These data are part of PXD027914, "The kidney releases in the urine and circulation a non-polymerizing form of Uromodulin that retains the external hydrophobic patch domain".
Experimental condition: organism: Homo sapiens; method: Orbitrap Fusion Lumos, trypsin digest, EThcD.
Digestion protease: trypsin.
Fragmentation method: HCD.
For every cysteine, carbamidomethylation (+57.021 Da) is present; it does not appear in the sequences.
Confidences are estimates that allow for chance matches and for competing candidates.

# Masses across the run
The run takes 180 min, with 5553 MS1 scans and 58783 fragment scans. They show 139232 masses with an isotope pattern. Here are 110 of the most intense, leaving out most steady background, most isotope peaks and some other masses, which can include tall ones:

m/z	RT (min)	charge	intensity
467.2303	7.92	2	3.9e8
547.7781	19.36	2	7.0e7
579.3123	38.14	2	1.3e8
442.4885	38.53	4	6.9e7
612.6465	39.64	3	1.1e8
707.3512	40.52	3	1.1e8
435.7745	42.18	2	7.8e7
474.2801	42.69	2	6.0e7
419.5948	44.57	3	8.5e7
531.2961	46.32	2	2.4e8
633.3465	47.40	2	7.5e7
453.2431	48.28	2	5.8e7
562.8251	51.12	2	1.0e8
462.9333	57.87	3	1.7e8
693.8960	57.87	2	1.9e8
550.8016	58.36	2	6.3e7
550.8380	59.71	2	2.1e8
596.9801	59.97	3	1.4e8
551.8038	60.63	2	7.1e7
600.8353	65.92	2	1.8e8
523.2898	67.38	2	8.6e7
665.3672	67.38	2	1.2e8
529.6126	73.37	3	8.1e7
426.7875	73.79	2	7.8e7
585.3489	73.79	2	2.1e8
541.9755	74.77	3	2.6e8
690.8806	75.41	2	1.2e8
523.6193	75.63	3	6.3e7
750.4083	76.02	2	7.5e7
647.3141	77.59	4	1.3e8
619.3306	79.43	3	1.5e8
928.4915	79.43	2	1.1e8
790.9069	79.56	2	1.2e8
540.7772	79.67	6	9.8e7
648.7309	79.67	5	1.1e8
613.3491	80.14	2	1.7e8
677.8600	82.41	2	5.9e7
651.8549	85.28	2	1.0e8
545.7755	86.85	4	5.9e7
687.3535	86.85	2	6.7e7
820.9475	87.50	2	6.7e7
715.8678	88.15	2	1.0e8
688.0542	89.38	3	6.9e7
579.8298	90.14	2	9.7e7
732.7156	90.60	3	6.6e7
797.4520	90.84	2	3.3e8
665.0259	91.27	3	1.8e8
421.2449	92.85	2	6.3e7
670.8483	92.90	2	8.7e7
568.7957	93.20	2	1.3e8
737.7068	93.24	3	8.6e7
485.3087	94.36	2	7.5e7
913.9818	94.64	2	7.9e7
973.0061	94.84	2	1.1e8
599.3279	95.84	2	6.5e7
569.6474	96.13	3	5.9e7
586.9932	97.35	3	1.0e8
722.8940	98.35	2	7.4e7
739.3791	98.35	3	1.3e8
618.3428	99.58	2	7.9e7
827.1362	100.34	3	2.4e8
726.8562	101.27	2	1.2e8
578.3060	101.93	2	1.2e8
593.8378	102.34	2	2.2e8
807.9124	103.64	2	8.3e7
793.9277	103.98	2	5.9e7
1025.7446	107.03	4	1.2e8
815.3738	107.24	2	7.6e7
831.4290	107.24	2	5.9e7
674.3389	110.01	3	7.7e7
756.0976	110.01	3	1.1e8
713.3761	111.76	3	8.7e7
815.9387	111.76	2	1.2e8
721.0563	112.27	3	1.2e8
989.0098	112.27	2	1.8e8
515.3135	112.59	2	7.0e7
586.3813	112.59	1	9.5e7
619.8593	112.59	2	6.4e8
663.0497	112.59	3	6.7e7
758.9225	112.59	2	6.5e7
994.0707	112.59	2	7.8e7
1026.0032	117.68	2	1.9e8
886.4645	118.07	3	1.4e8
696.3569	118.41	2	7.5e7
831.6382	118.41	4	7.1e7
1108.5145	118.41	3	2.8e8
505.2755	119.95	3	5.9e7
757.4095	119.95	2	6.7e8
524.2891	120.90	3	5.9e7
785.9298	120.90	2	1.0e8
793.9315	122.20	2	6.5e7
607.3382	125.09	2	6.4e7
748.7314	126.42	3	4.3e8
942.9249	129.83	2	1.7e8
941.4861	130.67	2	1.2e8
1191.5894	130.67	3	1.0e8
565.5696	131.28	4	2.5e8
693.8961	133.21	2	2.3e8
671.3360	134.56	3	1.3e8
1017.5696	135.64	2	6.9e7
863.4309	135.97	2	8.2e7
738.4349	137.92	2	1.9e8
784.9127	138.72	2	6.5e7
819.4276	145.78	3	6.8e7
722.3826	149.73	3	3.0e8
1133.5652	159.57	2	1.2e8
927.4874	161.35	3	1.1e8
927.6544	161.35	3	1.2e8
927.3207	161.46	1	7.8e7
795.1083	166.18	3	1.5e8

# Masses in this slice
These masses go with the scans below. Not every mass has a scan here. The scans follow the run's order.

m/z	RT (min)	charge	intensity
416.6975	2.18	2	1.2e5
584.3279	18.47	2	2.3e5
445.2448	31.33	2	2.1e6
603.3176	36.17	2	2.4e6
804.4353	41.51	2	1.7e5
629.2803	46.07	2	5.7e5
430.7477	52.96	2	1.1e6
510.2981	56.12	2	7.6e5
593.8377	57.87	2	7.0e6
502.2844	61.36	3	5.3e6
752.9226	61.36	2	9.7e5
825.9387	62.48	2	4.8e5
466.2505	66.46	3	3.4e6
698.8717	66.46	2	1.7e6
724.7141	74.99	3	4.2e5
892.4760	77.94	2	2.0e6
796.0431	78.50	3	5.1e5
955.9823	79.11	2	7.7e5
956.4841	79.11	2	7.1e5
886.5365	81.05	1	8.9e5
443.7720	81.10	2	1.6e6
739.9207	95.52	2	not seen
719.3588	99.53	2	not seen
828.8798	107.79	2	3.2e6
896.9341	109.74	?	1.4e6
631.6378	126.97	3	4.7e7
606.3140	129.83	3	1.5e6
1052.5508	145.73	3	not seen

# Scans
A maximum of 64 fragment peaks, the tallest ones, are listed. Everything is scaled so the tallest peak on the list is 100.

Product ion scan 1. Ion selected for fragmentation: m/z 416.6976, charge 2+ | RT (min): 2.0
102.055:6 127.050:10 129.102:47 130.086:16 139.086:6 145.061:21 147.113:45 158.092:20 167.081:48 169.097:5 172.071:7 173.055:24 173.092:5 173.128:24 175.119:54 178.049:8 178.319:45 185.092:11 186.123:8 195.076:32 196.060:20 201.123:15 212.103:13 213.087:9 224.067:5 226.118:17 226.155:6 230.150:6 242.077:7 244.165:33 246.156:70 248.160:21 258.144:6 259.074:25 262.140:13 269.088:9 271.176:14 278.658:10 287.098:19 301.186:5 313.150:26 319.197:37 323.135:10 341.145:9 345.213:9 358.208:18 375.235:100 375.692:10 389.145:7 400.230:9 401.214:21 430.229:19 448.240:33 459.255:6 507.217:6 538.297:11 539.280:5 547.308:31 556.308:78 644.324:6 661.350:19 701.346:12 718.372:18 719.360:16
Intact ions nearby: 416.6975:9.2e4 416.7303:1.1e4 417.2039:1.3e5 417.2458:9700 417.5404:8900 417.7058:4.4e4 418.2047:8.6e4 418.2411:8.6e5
Proposed sequence: EM(ox)PNTPK
Reliability: fairly high
Peak labels: y5 (556.308), y1-H2O (129.102), y1 (147.113), y2 (244.165), b2-H2O (259.074), y1-NH3 (130.086), y5-H2O (538.297), y5++ (278.658), y3 (345.213), b2-CH4SO (213.087), a1 (102.055), y2-H2O (226.155), y4 (459.255), y5-NH3 (539.280)

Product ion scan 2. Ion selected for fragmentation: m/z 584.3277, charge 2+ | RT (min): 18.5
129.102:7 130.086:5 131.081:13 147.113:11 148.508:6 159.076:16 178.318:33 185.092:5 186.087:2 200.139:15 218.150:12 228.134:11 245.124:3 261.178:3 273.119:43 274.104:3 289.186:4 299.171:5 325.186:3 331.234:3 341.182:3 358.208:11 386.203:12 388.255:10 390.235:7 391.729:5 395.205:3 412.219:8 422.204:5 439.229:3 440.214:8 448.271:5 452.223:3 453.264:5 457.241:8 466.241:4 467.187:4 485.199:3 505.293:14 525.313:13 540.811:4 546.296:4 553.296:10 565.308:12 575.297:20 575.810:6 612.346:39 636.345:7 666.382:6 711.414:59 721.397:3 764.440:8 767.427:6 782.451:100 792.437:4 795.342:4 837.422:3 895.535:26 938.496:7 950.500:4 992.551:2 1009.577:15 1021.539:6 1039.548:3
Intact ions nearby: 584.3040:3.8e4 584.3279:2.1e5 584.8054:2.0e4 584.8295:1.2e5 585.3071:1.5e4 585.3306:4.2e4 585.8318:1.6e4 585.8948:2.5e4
Proposed sequence: SANLAVSHGLAK
Reliability: high
Peak labels: y8 (782.451), y7 (711.414), b3 (273.119), y6 (612.346), y9 (895.535), b2 (159.076), y2-H2O (200.139), y10 (1009.577), y10++ (505.293), y5 (525.313), a2 (131.081), b4 (386.203), y2 (218.150), y1 (147.113), internal NL (228.134), a4 (358.208), y4 (388.255), b5-NH3 (440.214), y8-H2O (764.440), b5 (457.241), y1-H2O (129.102), prec-NH3++ (575.810), b11 (1021.539), internal ANL (299.171), y9++ (448.271), y8++ (391.729), y1-NH3 (130.086), y11++ (540.811), b10 (950.500), b9 (837.422), b5-H2O (439.229), a3 (245.124), internal AVSH (395.205), y3 (331.234), y10-NH3 (992.551), internal AN (186.087)

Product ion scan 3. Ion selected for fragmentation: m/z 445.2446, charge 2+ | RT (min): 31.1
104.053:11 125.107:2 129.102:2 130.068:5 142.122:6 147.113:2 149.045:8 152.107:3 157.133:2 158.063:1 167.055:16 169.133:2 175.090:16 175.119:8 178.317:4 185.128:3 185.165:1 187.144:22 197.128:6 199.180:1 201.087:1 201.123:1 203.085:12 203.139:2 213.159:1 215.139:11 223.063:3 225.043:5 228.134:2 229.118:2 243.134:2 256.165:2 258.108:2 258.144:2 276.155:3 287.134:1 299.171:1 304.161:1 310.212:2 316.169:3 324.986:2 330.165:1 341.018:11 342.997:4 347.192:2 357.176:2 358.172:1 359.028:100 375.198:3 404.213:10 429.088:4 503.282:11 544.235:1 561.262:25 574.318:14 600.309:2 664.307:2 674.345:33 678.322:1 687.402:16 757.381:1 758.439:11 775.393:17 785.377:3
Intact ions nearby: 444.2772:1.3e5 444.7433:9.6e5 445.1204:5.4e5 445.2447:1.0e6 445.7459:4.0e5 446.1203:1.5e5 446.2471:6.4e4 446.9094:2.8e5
Proposed sequence: MALAVGAEK
Reliability: high
Peak labels: a2 (175.090), y7 (687.402), y6 (574.318), b2 (203.085), Imm-M (104.053), y8 (758.439), y5 (503.282), y4 (404.213), b3 (316.169), y2 (276.155), y2-H2O (258.144), y1-H2O (129.102), y1 (147.113), y3 (347.192), internal AVG (228.134), internal GAE (258.108), internal ALA (256.165), internal VGAE (357.176), y3-NH3 (330.165), internal AVGA (299.171)

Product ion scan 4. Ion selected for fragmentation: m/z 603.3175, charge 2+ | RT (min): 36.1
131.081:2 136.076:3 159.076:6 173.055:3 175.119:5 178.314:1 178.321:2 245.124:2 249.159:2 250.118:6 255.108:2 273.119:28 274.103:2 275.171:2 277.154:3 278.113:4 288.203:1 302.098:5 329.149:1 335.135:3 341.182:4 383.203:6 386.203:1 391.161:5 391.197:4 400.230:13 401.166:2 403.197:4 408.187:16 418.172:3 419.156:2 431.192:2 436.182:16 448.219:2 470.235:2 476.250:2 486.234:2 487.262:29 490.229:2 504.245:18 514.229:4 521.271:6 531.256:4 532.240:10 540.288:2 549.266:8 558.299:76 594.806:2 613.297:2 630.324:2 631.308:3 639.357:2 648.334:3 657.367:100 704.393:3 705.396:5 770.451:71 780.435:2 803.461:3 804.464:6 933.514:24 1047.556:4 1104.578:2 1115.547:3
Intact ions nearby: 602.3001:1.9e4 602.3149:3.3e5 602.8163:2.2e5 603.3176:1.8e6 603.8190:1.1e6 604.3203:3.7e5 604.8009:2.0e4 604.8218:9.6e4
Proposed sequence: TGNYLVASPQR
Reliability: high
Peak labels: y6 (657.367), y5 (558.299), y7 (770.451), y4 (487.262), b3 (273.119), y8 (933.514), b4 (436.182), a4 (408.187), y3 (400.230), b5-NH3 (532.240), b5 (549.266), a5 (521.271), b2 (159.076), y3-NH3 (383.203), internal NY-CO (250.118), y1 (175.119), internal NYL (391.197), b5-H2O (531.256), y9 (1047.556), internal NY (278.113), internal GNY (335.135), b6-NH3 (631.308), b6 (648.334), Imm-Y (136.076), b4-H2O (418.172), internal YL (277.154), y5-H2O (540.288), y6-H2O (639.357), a3 (245.124), b6-H2O (630.324), b3-H2O (255.108), b4-NH3 (419.156), y10 (1104.578), internal GNYL (448.219), y4-NH3 (470.235), internal YL-CO (249.159), a2 (131.081), prec-NH3++ (594.806)
Likely also present: GDEVVTTGGIAGK, 2+, precursor 602.32. Ions: b2 (173.055), y3 (275.171), b3 (302.098), b4 (401.166), y8 (704.393), y9 (803.461)

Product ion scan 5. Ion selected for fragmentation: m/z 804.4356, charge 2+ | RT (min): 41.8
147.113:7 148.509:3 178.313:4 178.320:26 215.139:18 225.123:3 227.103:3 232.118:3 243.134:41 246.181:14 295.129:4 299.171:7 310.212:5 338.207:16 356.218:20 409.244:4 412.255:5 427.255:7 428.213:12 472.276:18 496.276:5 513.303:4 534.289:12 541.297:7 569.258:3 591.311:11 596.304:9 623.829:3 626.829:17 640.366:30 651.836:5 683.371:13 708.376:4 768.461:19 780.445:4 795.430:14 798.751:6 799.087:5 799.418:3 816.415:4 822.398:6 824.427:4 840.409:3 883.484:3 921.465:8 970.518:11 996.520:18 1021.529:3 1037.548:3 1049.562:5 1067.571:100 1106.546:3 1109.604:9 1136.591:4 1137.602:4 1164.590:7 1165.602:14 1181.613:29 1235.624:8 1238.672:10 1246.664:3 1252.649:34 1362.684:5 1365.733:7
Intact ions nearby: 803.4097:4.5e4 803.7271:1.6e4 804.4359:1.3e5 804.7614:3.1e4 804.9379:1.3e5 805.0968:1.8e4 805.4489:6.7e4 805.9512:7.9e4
Proposed sequence: ELIANPSDKPAPEVK
Reliability: high
Peak labels: y10 (1067.571), b2 (243.134), y12 (1252.649), y6 (640.366), y11 (1181.613), b3 (356.218), y7 (768.461), y4 (472.276), a2 (215.139), y12++ (626.829), b3-H2O (338.207), y2 (246.181), prec-H2O++ (795.430), y13++ (683.371), internal PSDK (428.213), y10++ (534.289), y9 (970.518), y11++ (591.311), internal PSDKPA (596.304), y12-NH3 (1235.624), b4 (427.255), y1 (147.113), y11-NH3 (1164.590), internal IAN (299.171), y13 (1365.733), b5 (541.297), b8-H2O (822.398), internal LIAN (412.255), y10-H2O (1049.562), b13 (1362.684), b4-H2O (409.244), a5 (513.303), b11 isotope (1137.602), b11 (1136.591), b2-H2O (225.123), y8 (883.484), internal PE (227.103), b8 (840.409)

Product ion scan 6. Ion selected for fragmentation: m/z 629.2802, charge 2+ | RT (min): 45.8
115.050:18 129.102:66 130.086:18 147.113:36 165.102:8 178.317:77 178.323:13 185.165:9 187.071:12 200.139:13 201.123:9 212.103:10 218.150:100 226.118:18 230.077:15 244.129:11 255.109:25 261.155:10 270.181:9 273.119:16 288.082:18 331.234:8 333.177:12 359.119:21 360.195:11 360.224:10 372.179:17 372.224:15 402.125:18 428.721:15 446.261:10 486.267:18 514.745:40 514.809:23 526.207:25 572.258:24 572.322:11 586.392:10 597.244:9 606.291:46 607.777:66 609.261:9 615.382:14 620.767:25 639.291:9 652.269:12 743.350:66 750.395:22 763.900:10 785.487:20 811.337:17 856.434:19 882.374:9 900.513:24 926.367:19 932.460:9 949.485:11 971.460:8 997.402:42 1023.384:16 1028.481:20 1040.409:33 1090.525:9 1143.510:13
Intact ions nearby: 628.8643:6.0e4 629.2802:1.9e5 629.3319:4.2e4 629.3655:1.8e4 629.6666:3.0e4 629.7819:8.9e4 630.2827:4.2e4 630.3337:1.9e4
Proposed sequence: (carb)-ADGDLHCLDAK
Reliability: fairly high
Peak labels: y2 (218.150), y1-H2O (129.102), y6 (743.350), y5 (606.291), y9++ (514.745), y1 (147.113), b9 (1040.409), internal DLHC (526.207), prec-NH3++ (620.767), y10++ (572.258), y9 (1028.481), y7 (856.434), y1-NH3 (130.086), b1 (115.050), b4 (402.125), internal DGD (288.082), y6++ (372.179), y7++ (428.721), b2 (230.077), y2-H2O (200.139), y10 (1143.510), internal DA (187.071), y3 (333.177), b6 (652.269), y4 (446.261), y2-NH3 (201.123), y8 (971.460)

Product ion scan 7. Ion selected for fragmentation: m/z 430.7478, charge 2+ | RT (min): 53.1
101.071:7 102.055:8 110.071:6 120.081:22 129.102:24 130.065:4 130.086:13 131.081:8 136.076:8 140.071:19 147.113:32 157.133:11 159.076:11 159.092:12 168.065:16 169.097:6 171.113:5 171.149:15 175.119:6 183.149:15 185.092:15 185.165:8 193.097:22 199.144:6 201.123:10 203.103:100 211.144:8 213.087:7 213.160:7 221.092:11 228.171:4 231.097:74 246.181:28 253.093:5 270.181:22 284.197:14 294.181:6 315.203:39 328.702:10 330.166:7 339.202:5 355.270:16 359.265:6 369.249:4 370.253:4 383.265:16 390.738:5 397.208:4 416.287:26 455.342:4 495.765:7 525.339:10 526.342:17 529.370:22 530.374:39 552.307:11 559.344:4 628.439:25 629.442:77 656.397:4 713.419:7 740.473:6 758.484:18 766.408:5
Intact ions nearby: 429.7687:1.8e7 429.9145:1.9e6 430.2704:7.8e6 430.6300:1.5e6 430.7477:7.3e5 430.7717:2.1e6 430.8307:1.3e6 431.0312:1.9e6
Proposed sequence: FGPAEVLK
Reliability: fairly high
Peak labels: y1 (147.113), y1-H2O (129.102), Imm-F (120.081), y1-NH3 (130.086), y6++ (328.702), Imm-E (102.055), y7 (713.419), y3 (359.265), y6 (656.397), y5 (559.344)
Likely also present: TEVLGLVK, 2+, precursor 429.77. Ions: b2 (231.097), y2 (246.181), b3 (330.166), y4 (416.287), y5 (529.370), y6 (628.439)

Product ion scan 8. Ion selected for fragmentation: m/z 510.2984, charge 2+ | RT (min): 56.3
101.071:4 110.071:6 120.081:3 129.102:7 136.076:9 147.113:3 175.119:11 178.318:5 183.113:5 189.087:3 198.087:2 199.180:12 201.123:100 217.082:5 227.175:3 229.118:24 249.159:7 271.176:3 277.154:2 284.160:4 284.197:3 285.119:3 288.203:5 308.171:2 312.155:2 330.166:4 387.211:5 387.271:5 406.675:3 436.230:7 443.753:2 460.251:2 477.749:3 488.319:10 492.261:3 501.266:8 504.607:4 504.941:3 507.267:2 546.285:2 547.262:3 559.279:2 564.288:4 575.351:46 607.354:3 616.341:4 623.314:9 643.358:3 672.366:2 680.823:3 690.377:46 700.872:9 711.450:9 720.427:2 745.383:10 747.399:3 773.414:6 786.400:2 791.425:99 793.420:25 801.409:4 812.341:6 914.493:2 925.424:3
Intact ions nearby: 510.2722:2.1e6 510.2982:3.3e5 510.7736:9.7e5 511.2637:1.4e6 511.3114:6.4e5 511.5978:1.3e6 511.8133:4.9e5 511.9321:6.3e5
Proposed sequence: LIGIYTSPR
Reliability: medium
Close rivals: LIGLYTSPR - very low
The I/L forms fit the peaks equally well.
Peak labels (first sequence): y7 (793.420), a2 (199.180), y1 (175.119), Imm-Y (136.076), y5 (623.314), b3 (284.197), b2 (227.175), y4 (460.251)
Likely also present: DLTDSTVLR, 2+, precursor 510.27. Ions: b2 (229.118), y2 (288.203), b3 (330.166), y3 (387.271), y4 (488.319), y5 (575.351), y6 (690.377), y7 (791.425)

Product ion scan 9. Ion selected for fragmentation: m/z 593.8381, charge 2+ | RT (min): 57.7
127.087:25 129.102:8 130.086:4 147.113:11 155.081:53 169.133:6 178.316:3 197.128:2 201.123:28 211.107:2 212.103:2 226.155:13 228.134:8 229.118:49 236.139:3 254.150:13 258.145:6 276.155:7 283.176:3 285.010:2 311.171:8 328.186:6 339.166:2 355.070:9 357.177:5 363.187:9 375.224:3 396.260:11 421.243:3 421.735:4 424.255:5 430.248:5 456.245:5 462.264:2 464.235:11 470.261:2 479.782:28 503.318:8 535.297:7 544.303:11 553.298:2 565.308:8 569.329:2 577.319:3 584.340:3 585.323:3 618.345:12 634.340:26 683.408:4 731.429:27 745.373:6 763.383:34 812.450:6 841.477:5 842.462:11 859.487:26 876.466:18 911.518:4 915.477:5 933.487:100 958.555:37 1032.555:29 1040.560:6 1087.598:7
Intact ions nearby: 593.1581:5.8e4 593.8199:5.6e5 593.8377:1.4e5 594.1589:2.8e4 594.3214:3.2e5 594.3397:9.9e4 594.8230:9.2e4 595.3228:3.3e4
Proposed sequence: VEVQLDKVEK
Reliability: high
Peak labels: b2 (229.118), y8 (958.555), y8++ (479.782), a2 (201.123), y6 (731.429), y7 (859.487), y5 (618.345), y9++ (544.303), y1 (147.113), y7-NH3 (842.462), internal VQ (228.134), y1-H2O (129.102), y4 (503.318), y9-H2O++ (535.297), y9 (1087.598), y2 (276.155), b3 (328.186), b7 (812.450), y2-H2O (258.145), b9 (1040.560), y7++ (430.248), b4 (456.245), y7-H2O (841.477), internal EVQ (357.177), y1-NH3 (130.086), y7-NH3++ (421.735), b8 (911.518), y3 (375.224), y7-H2O++ (421.243), prec-NH3++ (585.323), internal EVQL (470.261), b2-H2O (211.107), internal EVQ-H2O (339.166), b5 (569.329)
Likely also present: GPVGLEGLTSEK, 2+, precursor 593.82. Ions: b2 (155.081), b3 (254.150), b4 (311.171), y3 (363.187), b5 (424.255), y4 (464.235), b6 (553.298), y5 (577.319), y6 (634.340), y7 (763.383), y8 (876.466), y9 (933.487), y10 (1032.555)

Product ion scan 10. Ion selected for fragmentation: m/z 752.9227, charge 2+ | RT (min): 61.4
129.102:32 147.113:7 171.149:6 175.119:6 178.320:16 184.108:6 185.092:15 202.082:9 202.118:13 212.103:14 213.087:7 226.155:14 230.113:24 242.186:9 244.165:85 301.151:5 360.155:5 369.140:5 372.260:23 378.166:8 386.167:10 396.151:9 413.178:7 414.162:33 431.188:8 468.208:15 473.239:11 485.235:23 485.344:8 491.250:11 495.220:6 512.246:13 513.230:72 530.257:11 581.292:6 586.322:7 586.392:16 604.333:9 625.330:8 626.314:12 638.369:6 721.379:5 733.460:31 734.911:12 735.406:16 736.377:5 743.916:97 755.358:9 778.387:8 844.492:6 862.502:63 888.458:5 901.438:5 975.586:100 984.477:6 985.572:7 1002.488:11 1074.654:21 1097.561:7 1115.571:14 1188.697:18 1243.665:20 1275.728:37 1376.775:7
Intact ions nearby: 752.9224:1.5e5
Proposed sequence: QTSNVIEFTLKPK
Reliability: high
Peak labels: y8 (975.586), prec-H2O++ (743.916), y2 (244.165), b5-NH3 (513.230), y7 (862.502), y11 (1275.728), b4-NH3 (414.162), y1-H2O (129.102), y6 (733.460), b2 (230.113), y3 (372.260), y9 (1074.654), b11-H2O (1243.665), y10 (1188.697), y5 (586.392), b10-H2O (1115.571), y2-H2O (226.155), b2-H2O (212.103), a2 (202.118), b5-H2O (512.246), b6-NH3 (626.314), b5 (530.257), internal IEFT (491.250), b9-H2O (1002.488), b7-NH3 (755.358), internal LK (242.186), internal SN (202.082), b4 (431.188), b6-H2O (625.330), y4 (485.344), internal EFT (378.166), y1 (147.113), y12 (1376.775), b4-H2O (413.178), b2-NH3 (213.087), y7-H2O (844.492), y11++ (638.369), b8-H2O (901.438), internal SNV (301.151), internal EFT-H2O (360.155)

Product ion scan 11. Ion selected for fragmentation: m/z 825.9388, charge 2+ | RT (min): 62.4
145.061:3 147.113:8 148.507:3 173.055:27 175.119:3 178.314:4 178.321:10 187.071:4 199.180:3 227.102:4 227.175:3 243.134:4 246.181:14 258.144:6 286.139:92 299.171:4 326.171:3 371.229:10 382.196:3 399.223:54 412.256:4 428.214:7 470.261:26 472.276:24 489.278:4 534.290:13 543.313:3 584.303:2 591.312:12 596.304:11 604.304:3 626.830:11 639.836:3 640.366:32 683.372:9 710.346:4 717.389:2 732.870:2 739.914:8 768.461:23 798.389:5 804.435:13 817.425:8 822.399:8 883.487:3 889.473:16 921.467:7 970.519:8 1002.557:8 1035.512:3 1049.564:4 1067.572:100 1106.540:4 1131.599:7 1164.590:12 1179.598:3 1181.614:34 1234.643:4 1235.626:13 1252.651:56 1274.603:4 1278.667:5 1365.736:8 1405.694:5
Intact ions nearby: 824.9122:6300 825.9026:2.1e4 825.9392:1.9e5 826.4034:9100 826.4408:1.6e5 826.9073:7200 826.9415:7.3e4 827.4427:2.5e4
Compared with scan 5, the neutral mass is about 43.01 Da heavier. Shared peaks include scan 5's y10, y10++, y11, y11++, y12, y12++, y13 and y13++. Moved by the same mass: that scan's b2 to 286.139, b3 to 399.223, b4 to 470.261, b5 to 584.303, b11 to 1179.598.
Proposed sequence: (carb)-ELIANPSDKPAPEVK
Reliability: fairly high
Peak labels: y10 (1067.572), b2 (286.139), y12 (1252.651), b3 (399.223), y11 (1181.614), y6 (640.366), b1 (173.055), b4 (470.261), y4 (472.276), y7 (768.461), y2 (246.181), y10++ (534.290), y12-NH3 (1235.626), y11++ (591.312), y11-NH3 (1164.590), internal PSDKPA (596.304), y12++ (626.830), a3 (371.229), y13++ (683.372), y13 (1365.736), y14++ (739.914), y1 (147.113), prec-NH3++ (817.425), y9 (970.519), internal PSDK (428.214), a2 (258.144), b13 (1405.694), y12-H2O (1234.643), internal IAN (299.171), y10-H2O (1049.564), internal PE (227.102), internal LIAN (412.256), internal LI (227.175), internal LI-CO (199.180), y8 (883.487), y5 (543.313), a1 (145.061), b11 (1179.598), internal PEV (326.171), b5 (584.303)

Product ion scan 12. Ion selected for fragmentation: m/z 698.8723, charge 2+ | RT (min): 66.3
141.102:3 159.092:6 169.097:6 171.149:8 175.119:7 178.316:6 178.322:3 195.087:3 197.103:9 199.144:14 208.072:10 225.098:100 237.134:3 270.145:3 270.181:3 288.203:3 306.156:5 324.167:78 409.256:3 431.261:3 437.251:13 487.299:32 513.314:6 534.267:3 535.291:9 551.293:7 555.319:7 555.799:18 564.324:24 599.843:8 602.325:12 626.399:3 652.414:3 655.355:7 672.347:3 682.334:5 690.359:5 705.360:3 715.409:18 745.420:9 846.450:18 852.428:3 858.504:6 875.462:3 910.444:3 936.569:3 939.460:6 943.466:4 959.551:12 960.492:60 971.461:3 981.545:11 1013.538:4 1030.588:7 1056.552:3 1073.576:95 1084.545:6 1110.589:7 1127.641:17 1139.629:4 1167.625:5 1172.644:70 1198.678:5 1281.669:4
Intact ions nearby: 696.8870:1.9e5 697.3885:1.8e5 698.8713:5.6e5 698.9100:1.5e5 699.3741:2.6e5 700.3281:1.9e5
Proposed sequence: SHVINMLDGAALR
Reliability: high
Peak labels: b2 (225.098), y10 (1073.576), b3 (324.167), y11 (1172.644), y9 (960.492), y5 (487.299), y8 (846.450), y7 (715.409), b4 (437.251), y6 (602.325), a2 (197.103), y12++ (655.355), y1 (175.119), b5 (551.293), prec-NH3++ (690.359), b6 (682.334), b3-H2O (306.156), y9-NH3 (943.466), y10-NH3 (1056.552), y2 (288.203), internal HV (237.134), a4 (409.256), b8 (910.444), b5-NH3 (534.267)

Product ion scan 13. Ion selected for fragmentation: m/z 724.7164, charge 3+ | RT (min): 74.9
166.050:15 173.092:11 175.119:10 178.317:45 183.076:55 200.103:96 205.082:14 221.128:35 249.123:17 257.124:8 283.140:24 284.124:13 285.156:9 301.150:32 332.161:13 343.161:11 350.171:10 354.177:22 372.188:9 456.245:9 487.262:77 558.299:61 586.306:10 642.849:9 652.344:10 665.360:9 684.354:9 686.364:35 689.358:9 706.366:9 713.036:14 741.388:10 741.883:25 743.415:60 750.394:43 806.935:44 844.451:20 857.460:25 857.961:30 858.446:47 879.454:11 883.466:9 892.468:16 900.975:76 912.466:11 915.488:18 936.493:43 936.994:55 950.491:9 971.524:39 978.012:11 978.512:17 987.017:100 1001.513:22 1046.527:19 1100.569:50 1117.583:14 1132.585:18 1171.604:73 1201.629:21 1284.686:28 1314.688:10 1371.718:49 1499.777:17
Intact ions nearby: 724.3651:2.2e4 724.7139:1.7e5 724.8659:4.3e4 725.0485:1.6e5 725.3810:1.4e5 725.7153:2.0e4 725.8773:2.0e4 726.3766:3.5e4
Proposed sequence: AQTASTLQSLAELDGKAPTNR
Reliability: high
Peak labels: y19++ (987.017), b2 (200.103), y4 (487.262), y17++ (900.975), y11 (1171.604), y5 (558.299), y7 (743.415), b2-NH3 (183.076), y18++ isotope (936.994), y10 (1100.569), y13 (1371.718), y8 (858.446), y15++ (806.935), y18++ (936.493), y14++ (750.394), y9 (971.524), y13++ (686.364), b3 (301.150), y16++ isotope (857.961), y12 (1284.686), y14-NH3++ (741.883), y16++ (857.460), b3-H2O (283.140), b4-H2O (354.177), y19-NH3++ (978.512), y14 (1499.777), y17-NH3++ (892.468), b3-NH3 (284.124), y19-H2O++ (978.012), internal TA (173.092), y1 (175.119), y14-H2O++ (741.388), b13 (1314.688), y11++ (586.306), y12++ (642.849), b4 (372.188)

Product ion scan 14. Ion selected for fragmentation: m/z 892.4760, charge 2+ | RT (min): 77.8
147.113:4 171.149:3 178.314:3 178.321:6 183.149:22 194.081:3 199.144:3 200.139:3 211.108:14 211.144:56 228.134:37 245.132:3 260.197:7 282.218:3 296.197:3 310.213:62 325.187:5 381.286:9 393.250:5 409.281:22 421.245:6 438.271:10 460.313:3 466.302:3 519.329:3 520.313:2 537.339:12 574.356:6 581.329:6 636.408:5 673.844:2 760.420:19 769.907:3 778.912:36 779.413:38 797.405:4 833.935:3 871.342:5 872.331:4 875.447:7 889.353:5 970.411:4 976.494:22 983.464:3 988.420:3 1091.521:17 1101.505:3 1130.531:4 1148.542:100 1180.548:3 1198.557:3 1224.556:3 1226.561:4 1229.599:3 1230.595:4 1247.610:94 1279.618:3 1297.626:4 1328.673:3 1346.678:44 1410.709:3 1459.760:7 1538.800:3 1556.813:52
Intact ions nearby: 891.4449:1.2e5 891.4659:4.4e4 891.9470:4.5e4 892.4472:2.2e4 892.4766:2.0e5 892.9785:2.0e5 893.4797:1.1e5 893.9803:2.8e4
Proposed sequence: VQPLVVGDTDGENTVIK
Reliability: high
Peak labels: y11 (1148.542), y12 (1247.610), internal PLV (310.213), internal PL (211.144), y15 (1556.813), y13 (1346.678), y15++ isotope (779.413), b2 (228.134), y15++ (778.912), y9 (976.494), internal PL-CO (183.149), internal PLVV (409.281), y7 (760.420), y10 (1091.521), b2-NH3 (211.108), b5 (537.339), b4 (438.271), y8 (875.447), y14 (1459.760), y2 (260.197), b4-NH3 (421.245), internal PLVVGD (581.329), y5 (574.356), b3 (325.187), b6 (636.408), y11-H2O (1130.531), y1 (147.113), y12-NH3 (1230.595), y12-H2O (1229.599), y4 (460.313), y15-H2O (1538.800), y15-H2O++ (769.907), internal VV (199.144), y16-H2O++ (833.935), b5-H2O (519.329), y13-H2O (1328.673), internal PLVVG (466.302), a2 (200.139), internal VV-CO (171.149), b5-NH3 (520.313), y13++ (673.844)

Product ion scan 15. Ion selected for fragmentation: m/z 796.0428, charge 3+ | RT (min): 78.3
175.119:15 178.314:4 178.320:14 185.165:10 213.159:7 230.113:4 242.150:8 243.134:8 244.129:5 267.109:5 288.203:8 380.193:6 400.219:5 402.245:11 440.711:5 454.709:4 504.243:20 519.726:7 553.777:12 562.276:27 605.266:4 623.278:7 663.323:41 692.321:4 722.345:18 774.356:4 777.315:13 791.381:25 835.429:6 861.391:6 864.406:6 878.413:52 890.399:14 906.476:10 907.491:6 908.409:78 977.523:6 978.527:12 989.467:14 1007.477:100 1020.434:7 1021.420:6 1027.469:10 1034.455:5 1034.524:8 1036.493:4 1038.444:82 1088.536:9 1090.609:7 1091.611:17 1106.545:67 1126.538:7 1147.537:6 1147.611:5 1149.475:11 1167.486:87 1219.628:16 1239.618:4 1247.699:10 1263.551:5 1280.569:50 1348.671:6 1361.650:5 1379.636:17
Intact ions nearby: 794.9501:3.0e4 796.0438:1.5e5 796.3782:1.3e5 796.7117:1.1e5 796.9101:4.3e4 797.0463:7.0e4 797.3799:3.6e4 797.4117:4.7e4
Proposed sequence: EHLNEGDIVVIECSQTCNIR
Reliability: high
Peak labels: b9 (1007.477), y9 (1167.486), y8 (1038.444), b8 (908.409), b10 (1106.545), y7 (878.413), y10 (1280.569), y5 (663.323), y4 (562.276), y6 (791.381), b9++ (504.243), y11 (1379.636), b11 (1219.628), y1 (175.119), b9-H2O (989.467), b8-H2O (890.399), b7-H2O (777.315), b10++ (553.777), y9-H2O (1149.475), y3 (402.245), internal IV-CO (185.165), b10-H2O (1088.536), internal IE (243.134), y2 (288.203), y8++ (519.726), b5 (623.278), y8-H2O (1020.434), internal IV (213.159), y8-NH3 (1021.420), b12 (1348.671), b3 (380.193), y7-NH3 (861.391), b2 (267.109), y10-NH3 (1263.551), b8++ (454.709), y6-NH3 (774.356), internal QT (230.113), b5-H2O (605.266)

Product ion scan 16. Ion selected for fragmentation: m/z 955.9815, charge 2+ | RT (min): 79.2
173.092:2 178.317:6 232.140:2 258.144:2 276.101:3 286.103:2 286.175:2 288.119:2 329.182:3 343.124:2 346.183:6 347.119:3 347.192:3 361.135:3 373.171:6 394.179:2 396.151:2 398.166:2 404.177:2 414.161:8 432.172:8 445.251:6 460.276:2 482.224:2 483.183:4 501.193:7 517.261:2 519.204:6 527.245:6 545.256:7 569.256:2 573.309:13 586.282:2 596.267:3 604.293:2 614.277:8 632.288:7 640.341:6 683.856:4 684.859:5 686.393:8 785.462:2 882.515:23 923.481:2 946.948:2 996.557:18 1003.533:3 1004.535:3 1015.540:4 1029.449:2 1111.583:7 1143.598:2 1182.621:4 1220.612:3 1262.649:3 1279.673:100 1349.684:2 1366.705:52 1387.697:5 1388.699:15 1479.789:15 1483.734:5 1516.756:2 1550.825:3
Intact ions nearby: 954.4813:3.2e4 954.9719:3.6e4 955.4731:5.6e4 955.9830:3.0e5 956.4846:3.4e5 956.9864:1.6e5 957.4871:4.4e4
Proposed sequence: GSDTALSPADNPVIQVNGR
Reliability: high
Peak labels: y12 (1279.673), y13 (1366.705), y8 (882.515), y9 (996.557), y14 (1479.789), y5 (573.309), b5 (432.172), y6 (686.393), b7-H2O (614.277), b5-H2O (414.161), y10 (1111.583), b7 (632.288), b6 (545.256), y12++ (640.341), b6-H2O (527.245), y3 (346.183), y4 (445.251), y11 (1182.621), y13++ (683.856), y12-NH3 (1262.649), y15 (1550.825), b4 (361.135), b4-H2O (343.124), a7 (604.293), y13-NH3 (1349.684), internal TAL (286.175), a6 (517.261), y7 (785.462), b11 (1029.449), internal PADN (398.166), y2 (232.140), internal TA (173.092), internal DTA (288.119), a5 (404.177)

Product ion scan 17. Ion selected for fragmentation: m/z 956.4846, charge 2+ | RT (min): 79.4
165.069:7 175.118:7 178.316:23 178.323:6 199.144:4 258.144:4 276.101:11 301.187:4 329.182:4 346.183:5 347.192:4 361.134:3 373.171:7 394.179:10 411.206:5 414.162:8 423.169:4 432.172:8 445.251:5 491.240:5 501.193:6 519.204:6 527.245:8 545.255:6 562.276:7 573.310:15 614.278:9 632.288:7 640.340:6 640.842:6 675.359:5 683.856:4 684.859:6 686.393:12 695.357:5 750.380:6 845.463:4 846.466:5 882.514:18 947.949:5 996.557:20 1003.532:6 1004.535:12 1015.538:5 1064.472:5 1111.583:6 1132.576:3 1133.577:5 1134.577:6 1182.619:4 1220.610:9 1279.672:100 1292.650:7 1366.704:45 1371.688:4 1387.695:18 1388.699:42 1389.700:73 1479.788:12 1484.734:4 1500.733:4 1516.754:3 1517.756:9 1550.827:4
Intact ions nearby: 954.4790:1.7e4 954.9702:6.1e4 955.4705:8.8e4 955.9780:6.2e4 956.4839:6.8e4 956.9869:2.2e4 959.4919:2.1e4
Proposed sequence: GSDTALSPADNPVIQVNGR selected as M+1
Reliability: high
Peak labels: y12 (1279.672), y13 (1366.704), y9 (996.557), y8 (882.514), y5 (573.310), y6 (686.393), y14 (1479.788), b7-H2O (614.278), b5 (432.172), b5-H2O (414.162), b6-H2O (527.245), b7 (632.288), y1 (175.118), b6 (545.255), y12++ isotope (640.842), y12++ (640.340), y10 (1111.583), y3 (346.183), y4 (445.251), y11 (1182.619), y13++ (683.856), y15 (1550.827), b4 (361.134)

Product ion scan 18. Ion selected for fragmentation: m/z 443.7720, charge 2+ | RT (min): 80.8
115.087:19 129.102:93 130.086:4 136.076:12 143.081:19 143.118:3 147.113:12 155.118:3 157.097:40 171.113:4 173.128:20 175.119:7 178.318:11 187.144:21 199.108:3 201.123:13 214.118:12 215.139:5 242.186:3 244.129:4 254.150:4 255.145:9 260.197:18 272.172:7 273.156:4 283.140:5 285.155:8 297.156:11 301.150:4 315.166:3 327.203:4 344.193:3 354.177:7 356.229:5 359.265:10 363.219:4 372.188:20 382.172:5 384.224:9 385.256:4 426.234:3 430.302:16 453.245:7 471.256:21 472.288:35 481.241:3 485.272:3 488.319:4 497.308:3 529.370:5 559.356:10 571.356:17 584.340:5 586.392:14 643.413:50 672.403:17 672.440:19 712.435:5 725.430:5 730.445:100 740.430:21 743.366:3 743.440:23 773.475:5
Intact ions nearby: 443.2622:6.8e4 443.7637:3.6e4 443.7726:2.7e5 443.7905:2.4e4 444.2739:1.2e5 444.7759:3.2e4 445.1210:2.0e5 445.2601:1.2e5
Proposed sequence: (carb)-LSGGVAVIK
Reliability: fairly high
Peak labels: y8 (730.445), a1 (129.102), y7 (643.413), b1 (157.097), b8 (740.430), y2 (260.197), y4 (430.302), y6 (586.392), y1 (147.113), internal GGV (214.118), y3 (359.265), internal GGVA (285.155), b3-H2O (283.140), y8-H2O (712.435), y5 (529.370), b3 (301.150), y1-NH3 (130.086), internal VA (171.113), internal GVAV (327.203), a3 (273.156), b2 (244.129), internal VA-CO (143.118), y2-H2O (242.186)

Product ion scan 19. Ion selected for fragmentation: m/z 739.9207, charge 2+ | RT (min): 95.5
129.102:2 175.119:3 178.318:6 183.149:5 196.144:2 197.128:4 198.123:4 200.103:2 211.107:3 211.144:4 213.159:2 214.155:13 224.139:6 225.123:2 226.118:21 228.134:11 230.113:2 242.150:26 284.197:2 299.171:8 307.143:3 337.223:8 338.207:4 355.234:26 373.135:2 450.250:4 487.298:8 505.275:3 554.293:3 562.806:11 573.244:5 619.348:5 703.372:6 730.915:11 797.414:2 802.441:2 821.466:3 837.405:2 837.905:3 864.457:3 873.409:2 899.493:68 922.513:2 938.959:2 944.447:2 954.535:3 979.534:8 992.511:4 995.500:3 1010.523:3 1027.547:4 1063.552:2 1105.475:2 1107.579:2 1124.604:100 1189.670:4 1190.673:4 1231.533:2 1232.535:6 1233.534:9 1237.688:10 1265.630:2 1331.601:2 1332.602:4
Proposed sequence: QLLPQPVTDALQR
Reliability: high
Peak labels: y10 (1124.604), y8 (899.493), b3 (355.234), b2 (242.150), internal PQ (226.118), a2 (214.155), y10++ (562.806), prec-H2O++ (730.915), y11 (1237.688), b3-H2O (337.223), y4 (487.298), b2-H2O (224.139), y6 (703.372), internal LP-CO (183.149), y11++ (619.348), internal LP (211.144), b3-NH3 (338.207), internal PQ-CO (198.123), y9 (1027.547), internal PV (197.128), y8++ (450.250), y1 (175.119), y10-NH3++ (554.293), y9-H2O++ (505.275), y9-NH3 (1010.523), y7 (802.441), y10-NH3 (1107.579), b2-NH3 (225.123)

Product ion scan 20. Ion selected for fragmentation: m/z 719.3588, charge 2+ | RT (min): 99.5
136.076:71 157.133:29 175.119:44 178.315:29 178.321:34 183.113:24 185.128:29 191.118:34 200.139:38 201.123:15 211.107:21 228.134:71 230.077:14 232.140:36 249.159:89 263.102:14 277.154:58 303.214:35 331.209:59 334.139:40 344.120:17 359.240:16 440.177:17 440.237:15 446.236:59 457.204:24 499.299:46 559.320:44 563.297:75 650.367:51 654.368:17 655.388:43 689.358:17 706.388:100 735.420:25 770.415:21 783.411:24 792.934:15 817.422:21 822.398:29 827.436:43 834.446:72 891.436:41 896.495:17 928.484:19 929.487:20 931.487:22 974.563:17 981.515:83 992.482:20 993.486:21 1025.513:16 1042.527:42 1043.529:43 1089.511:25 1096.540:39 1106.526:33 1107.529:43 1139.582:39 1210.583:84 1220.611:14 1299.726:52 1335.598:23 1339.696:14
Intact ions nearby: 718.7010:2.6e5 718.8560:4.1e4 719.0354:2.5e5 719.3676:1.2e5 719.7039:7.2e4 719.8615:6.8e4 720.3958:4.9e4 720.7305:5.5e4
Proposed sequence: LNNDFQFIDVGR
Reliability: high
Peak labels: y6 (706.388), y10 (1210.583), y8 (981.515), y7 (834.446), b2 (228.134), y3 (331.209), y4 (446.236), y5 (559.320), y1 (175.119), y9 (1096.540), a2 (200.139), y2 (232.140), b4 (457.204), y7-NH3 (817.422), b8 isotope (993.486), b2-NH3 (211.107), b8 (992.482), y6-NH3 (689.358), internal NND (344.120), b4-NH3 (440.177)
Likely also present: IYASTTNALINTGDGVGM(ox)ALR, 3+, precursor 718.70. Ions: b2 (277.154), y3 (359.240), y5 (563.297), b8 (822.398), y9 (891.436), y11 (1106.526)

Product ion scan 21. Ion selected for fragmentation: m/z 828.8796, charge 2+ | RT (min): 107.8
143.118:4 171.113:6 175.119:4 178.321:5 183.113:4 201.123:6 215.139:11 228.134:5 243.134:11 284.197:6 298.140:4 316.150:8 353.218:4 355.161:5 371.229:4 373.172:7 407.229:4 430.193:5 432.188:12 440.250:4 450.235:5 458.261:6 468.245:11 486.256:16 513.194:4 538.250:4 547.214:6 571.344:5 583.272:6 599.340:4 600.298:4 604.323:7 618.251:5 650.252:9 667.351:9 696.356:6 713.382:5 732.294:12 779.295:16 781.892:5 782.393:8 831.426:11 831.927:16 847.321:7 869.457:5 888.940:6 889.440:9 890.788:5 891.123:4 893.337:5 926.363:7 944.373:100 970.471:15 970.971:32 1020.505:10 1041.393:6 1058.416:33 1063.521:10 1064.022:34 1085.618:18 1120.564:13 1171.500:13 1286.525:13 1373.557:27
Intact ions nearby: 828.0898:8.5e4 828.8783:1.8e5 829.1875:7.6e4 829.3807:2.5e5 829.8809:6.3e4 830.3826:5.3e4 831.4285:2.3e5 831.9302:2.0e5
Proposed sequence: LGISDLNPDNADHEF
Reliability: high
Peak labels: y8 (944.373), y9 (1058.416), y12 (1373.557), b5 (486.256), y10 (1171.500), y11 (1286.525), y6 (732.294), y3 (432.188), b5-H2O (468.245), internal PDNADH (650.252), internal ISD (316.150), internal GISD (373.172), y7 (847.321), y8-H2O (926.363), b7-NH3 (696.356), y9-NH3 (1041.393), b2 (171.113), y4 (547.214), internal IS (201.123), b3 (284.197), a5 (458.261), y5 (618.251), b7 (713.382), a6 (571.344), internal SDLN (430.193), internal LN (228.134), internal PDNAD (513.194), internal IS-H2O (183.113), b4 (371.229), b4-H2O (353.218), internal ISD-H2O (298.140), b6 (599.340), a2 (143.118)

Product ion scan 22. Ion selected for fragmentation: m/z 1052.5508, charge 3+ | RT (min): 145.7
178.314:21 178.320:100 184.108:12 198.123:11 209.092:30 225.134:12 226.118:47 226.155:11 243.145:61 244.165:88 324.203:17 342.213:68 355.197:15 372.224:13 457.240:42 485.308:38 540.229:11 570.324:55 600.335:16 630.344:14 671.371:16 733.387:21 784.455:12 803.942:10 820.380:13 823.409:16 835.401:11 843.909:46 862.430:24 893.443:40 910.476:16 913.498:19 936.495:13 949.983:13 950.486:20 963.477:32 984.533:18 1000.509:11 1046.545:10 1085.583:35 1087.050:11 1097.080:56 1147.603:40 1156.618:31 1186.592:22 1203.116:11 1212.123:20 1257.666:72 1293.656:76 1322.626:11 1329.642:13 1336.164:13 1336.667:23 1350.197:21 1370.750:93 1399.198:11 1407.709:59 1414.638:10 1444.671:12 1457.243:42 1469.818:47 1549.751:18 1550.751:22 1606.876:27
Proposed sequence: NKVDIYETPFDNLHVITATAELADLQPK
Reliability: high
Peak labels: y13 (1370.750), y2 (244.165), y23++ (1293.656), y12 (1257.666), b3 (342.213), b2 (243.145), y25++ (1407.709), y20++ (1097.080), b5 (570.324), y14 (1469.818), b2-NH3 (226.118), b14++ (843.909), b4 (457.240), y26++ (1457.243), b15++ (893.443), y21++ (1147.603), y4 (485.308), y10 (1085.583), b8 (963.477), y11 (1156.618), y15 (1606.876), b7 (862.430), b24++ isotope (1336.667), b21++ (1186.592), b13 isotope (1550.751), b6 (733.387), y24++ (1350.197), y22++ (1212.123), b16++ isotope (950.486), y8 (913.498), b13 (1549.751), y9 (984.533), b3-H2O (324.203), y6 (671.371), y5 (600.335), y3-NH3 (355.197), b16++ (949.983), b24++ (1336.164), y3 (372.224), y7 (784.455), b2-H2O (225.134), b14-NH3++ (835.401), y22-H2O++ (1203.116), y25-NH3++ (1399.198), b11 (1322.626), b17++ (1000.509), y2-H2O (226.155), prec-H2O+++ (1046.545), y15++ (803.942)

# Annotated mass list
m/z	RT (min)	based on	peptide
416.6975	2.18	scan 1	EM(ox)PNTPK
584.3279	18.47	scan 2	SANLAVSHGLAK
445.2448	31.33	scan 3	MALAVGAEK
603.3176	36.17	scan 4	TGNYLVASPQR
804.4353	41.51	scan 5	ELIANPSDKPAPEVK
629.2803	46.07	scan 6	(carb)-ADGDLHCLDAK
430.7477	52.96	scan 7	FGPAEVLK
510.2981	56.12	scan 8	LIGIYTSPR (I or L uncertain)
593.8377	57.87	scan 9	VEVQLDKVEK
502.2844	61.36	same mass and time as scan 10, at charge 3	QTSNVIEFTLKPK
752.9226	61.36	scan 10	QTSNVIEFTLKPK
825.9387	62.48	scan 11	(carb)-ELIANPSDKPAPEVK
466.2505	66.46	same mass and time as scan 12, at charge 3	SHVINMLDGAALR
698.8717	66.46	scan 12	SHVINMLDGAALR
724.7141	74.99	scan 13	AQTASTLQSLAELDGKAPTNR
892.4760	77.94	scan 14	VQPLVVGDTDGENTVIK
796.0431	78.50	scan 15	EHLNEGDIVVIECSQTCNIR
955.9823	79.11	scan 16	GSDTALSPADNPVIQVNGR
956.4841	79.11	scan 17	GSDTALSPADNPVIQVNGR selected as M+1
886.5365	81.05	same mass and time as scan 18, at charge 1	(carb)-LSGGVAVIK
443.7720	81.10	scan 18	(carb)-LSGGVAVIK
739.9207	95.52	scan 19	QLLPQPVTDALQR
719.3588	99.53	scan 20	LNNDFQFIDVGR
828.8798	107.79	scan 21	LGISDLNPDNADHEF
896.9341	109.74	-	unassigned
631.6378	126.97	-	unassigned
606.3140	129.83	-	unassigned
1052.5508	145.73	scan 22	NKVDIYETPFDNLHVITATAELADLQPK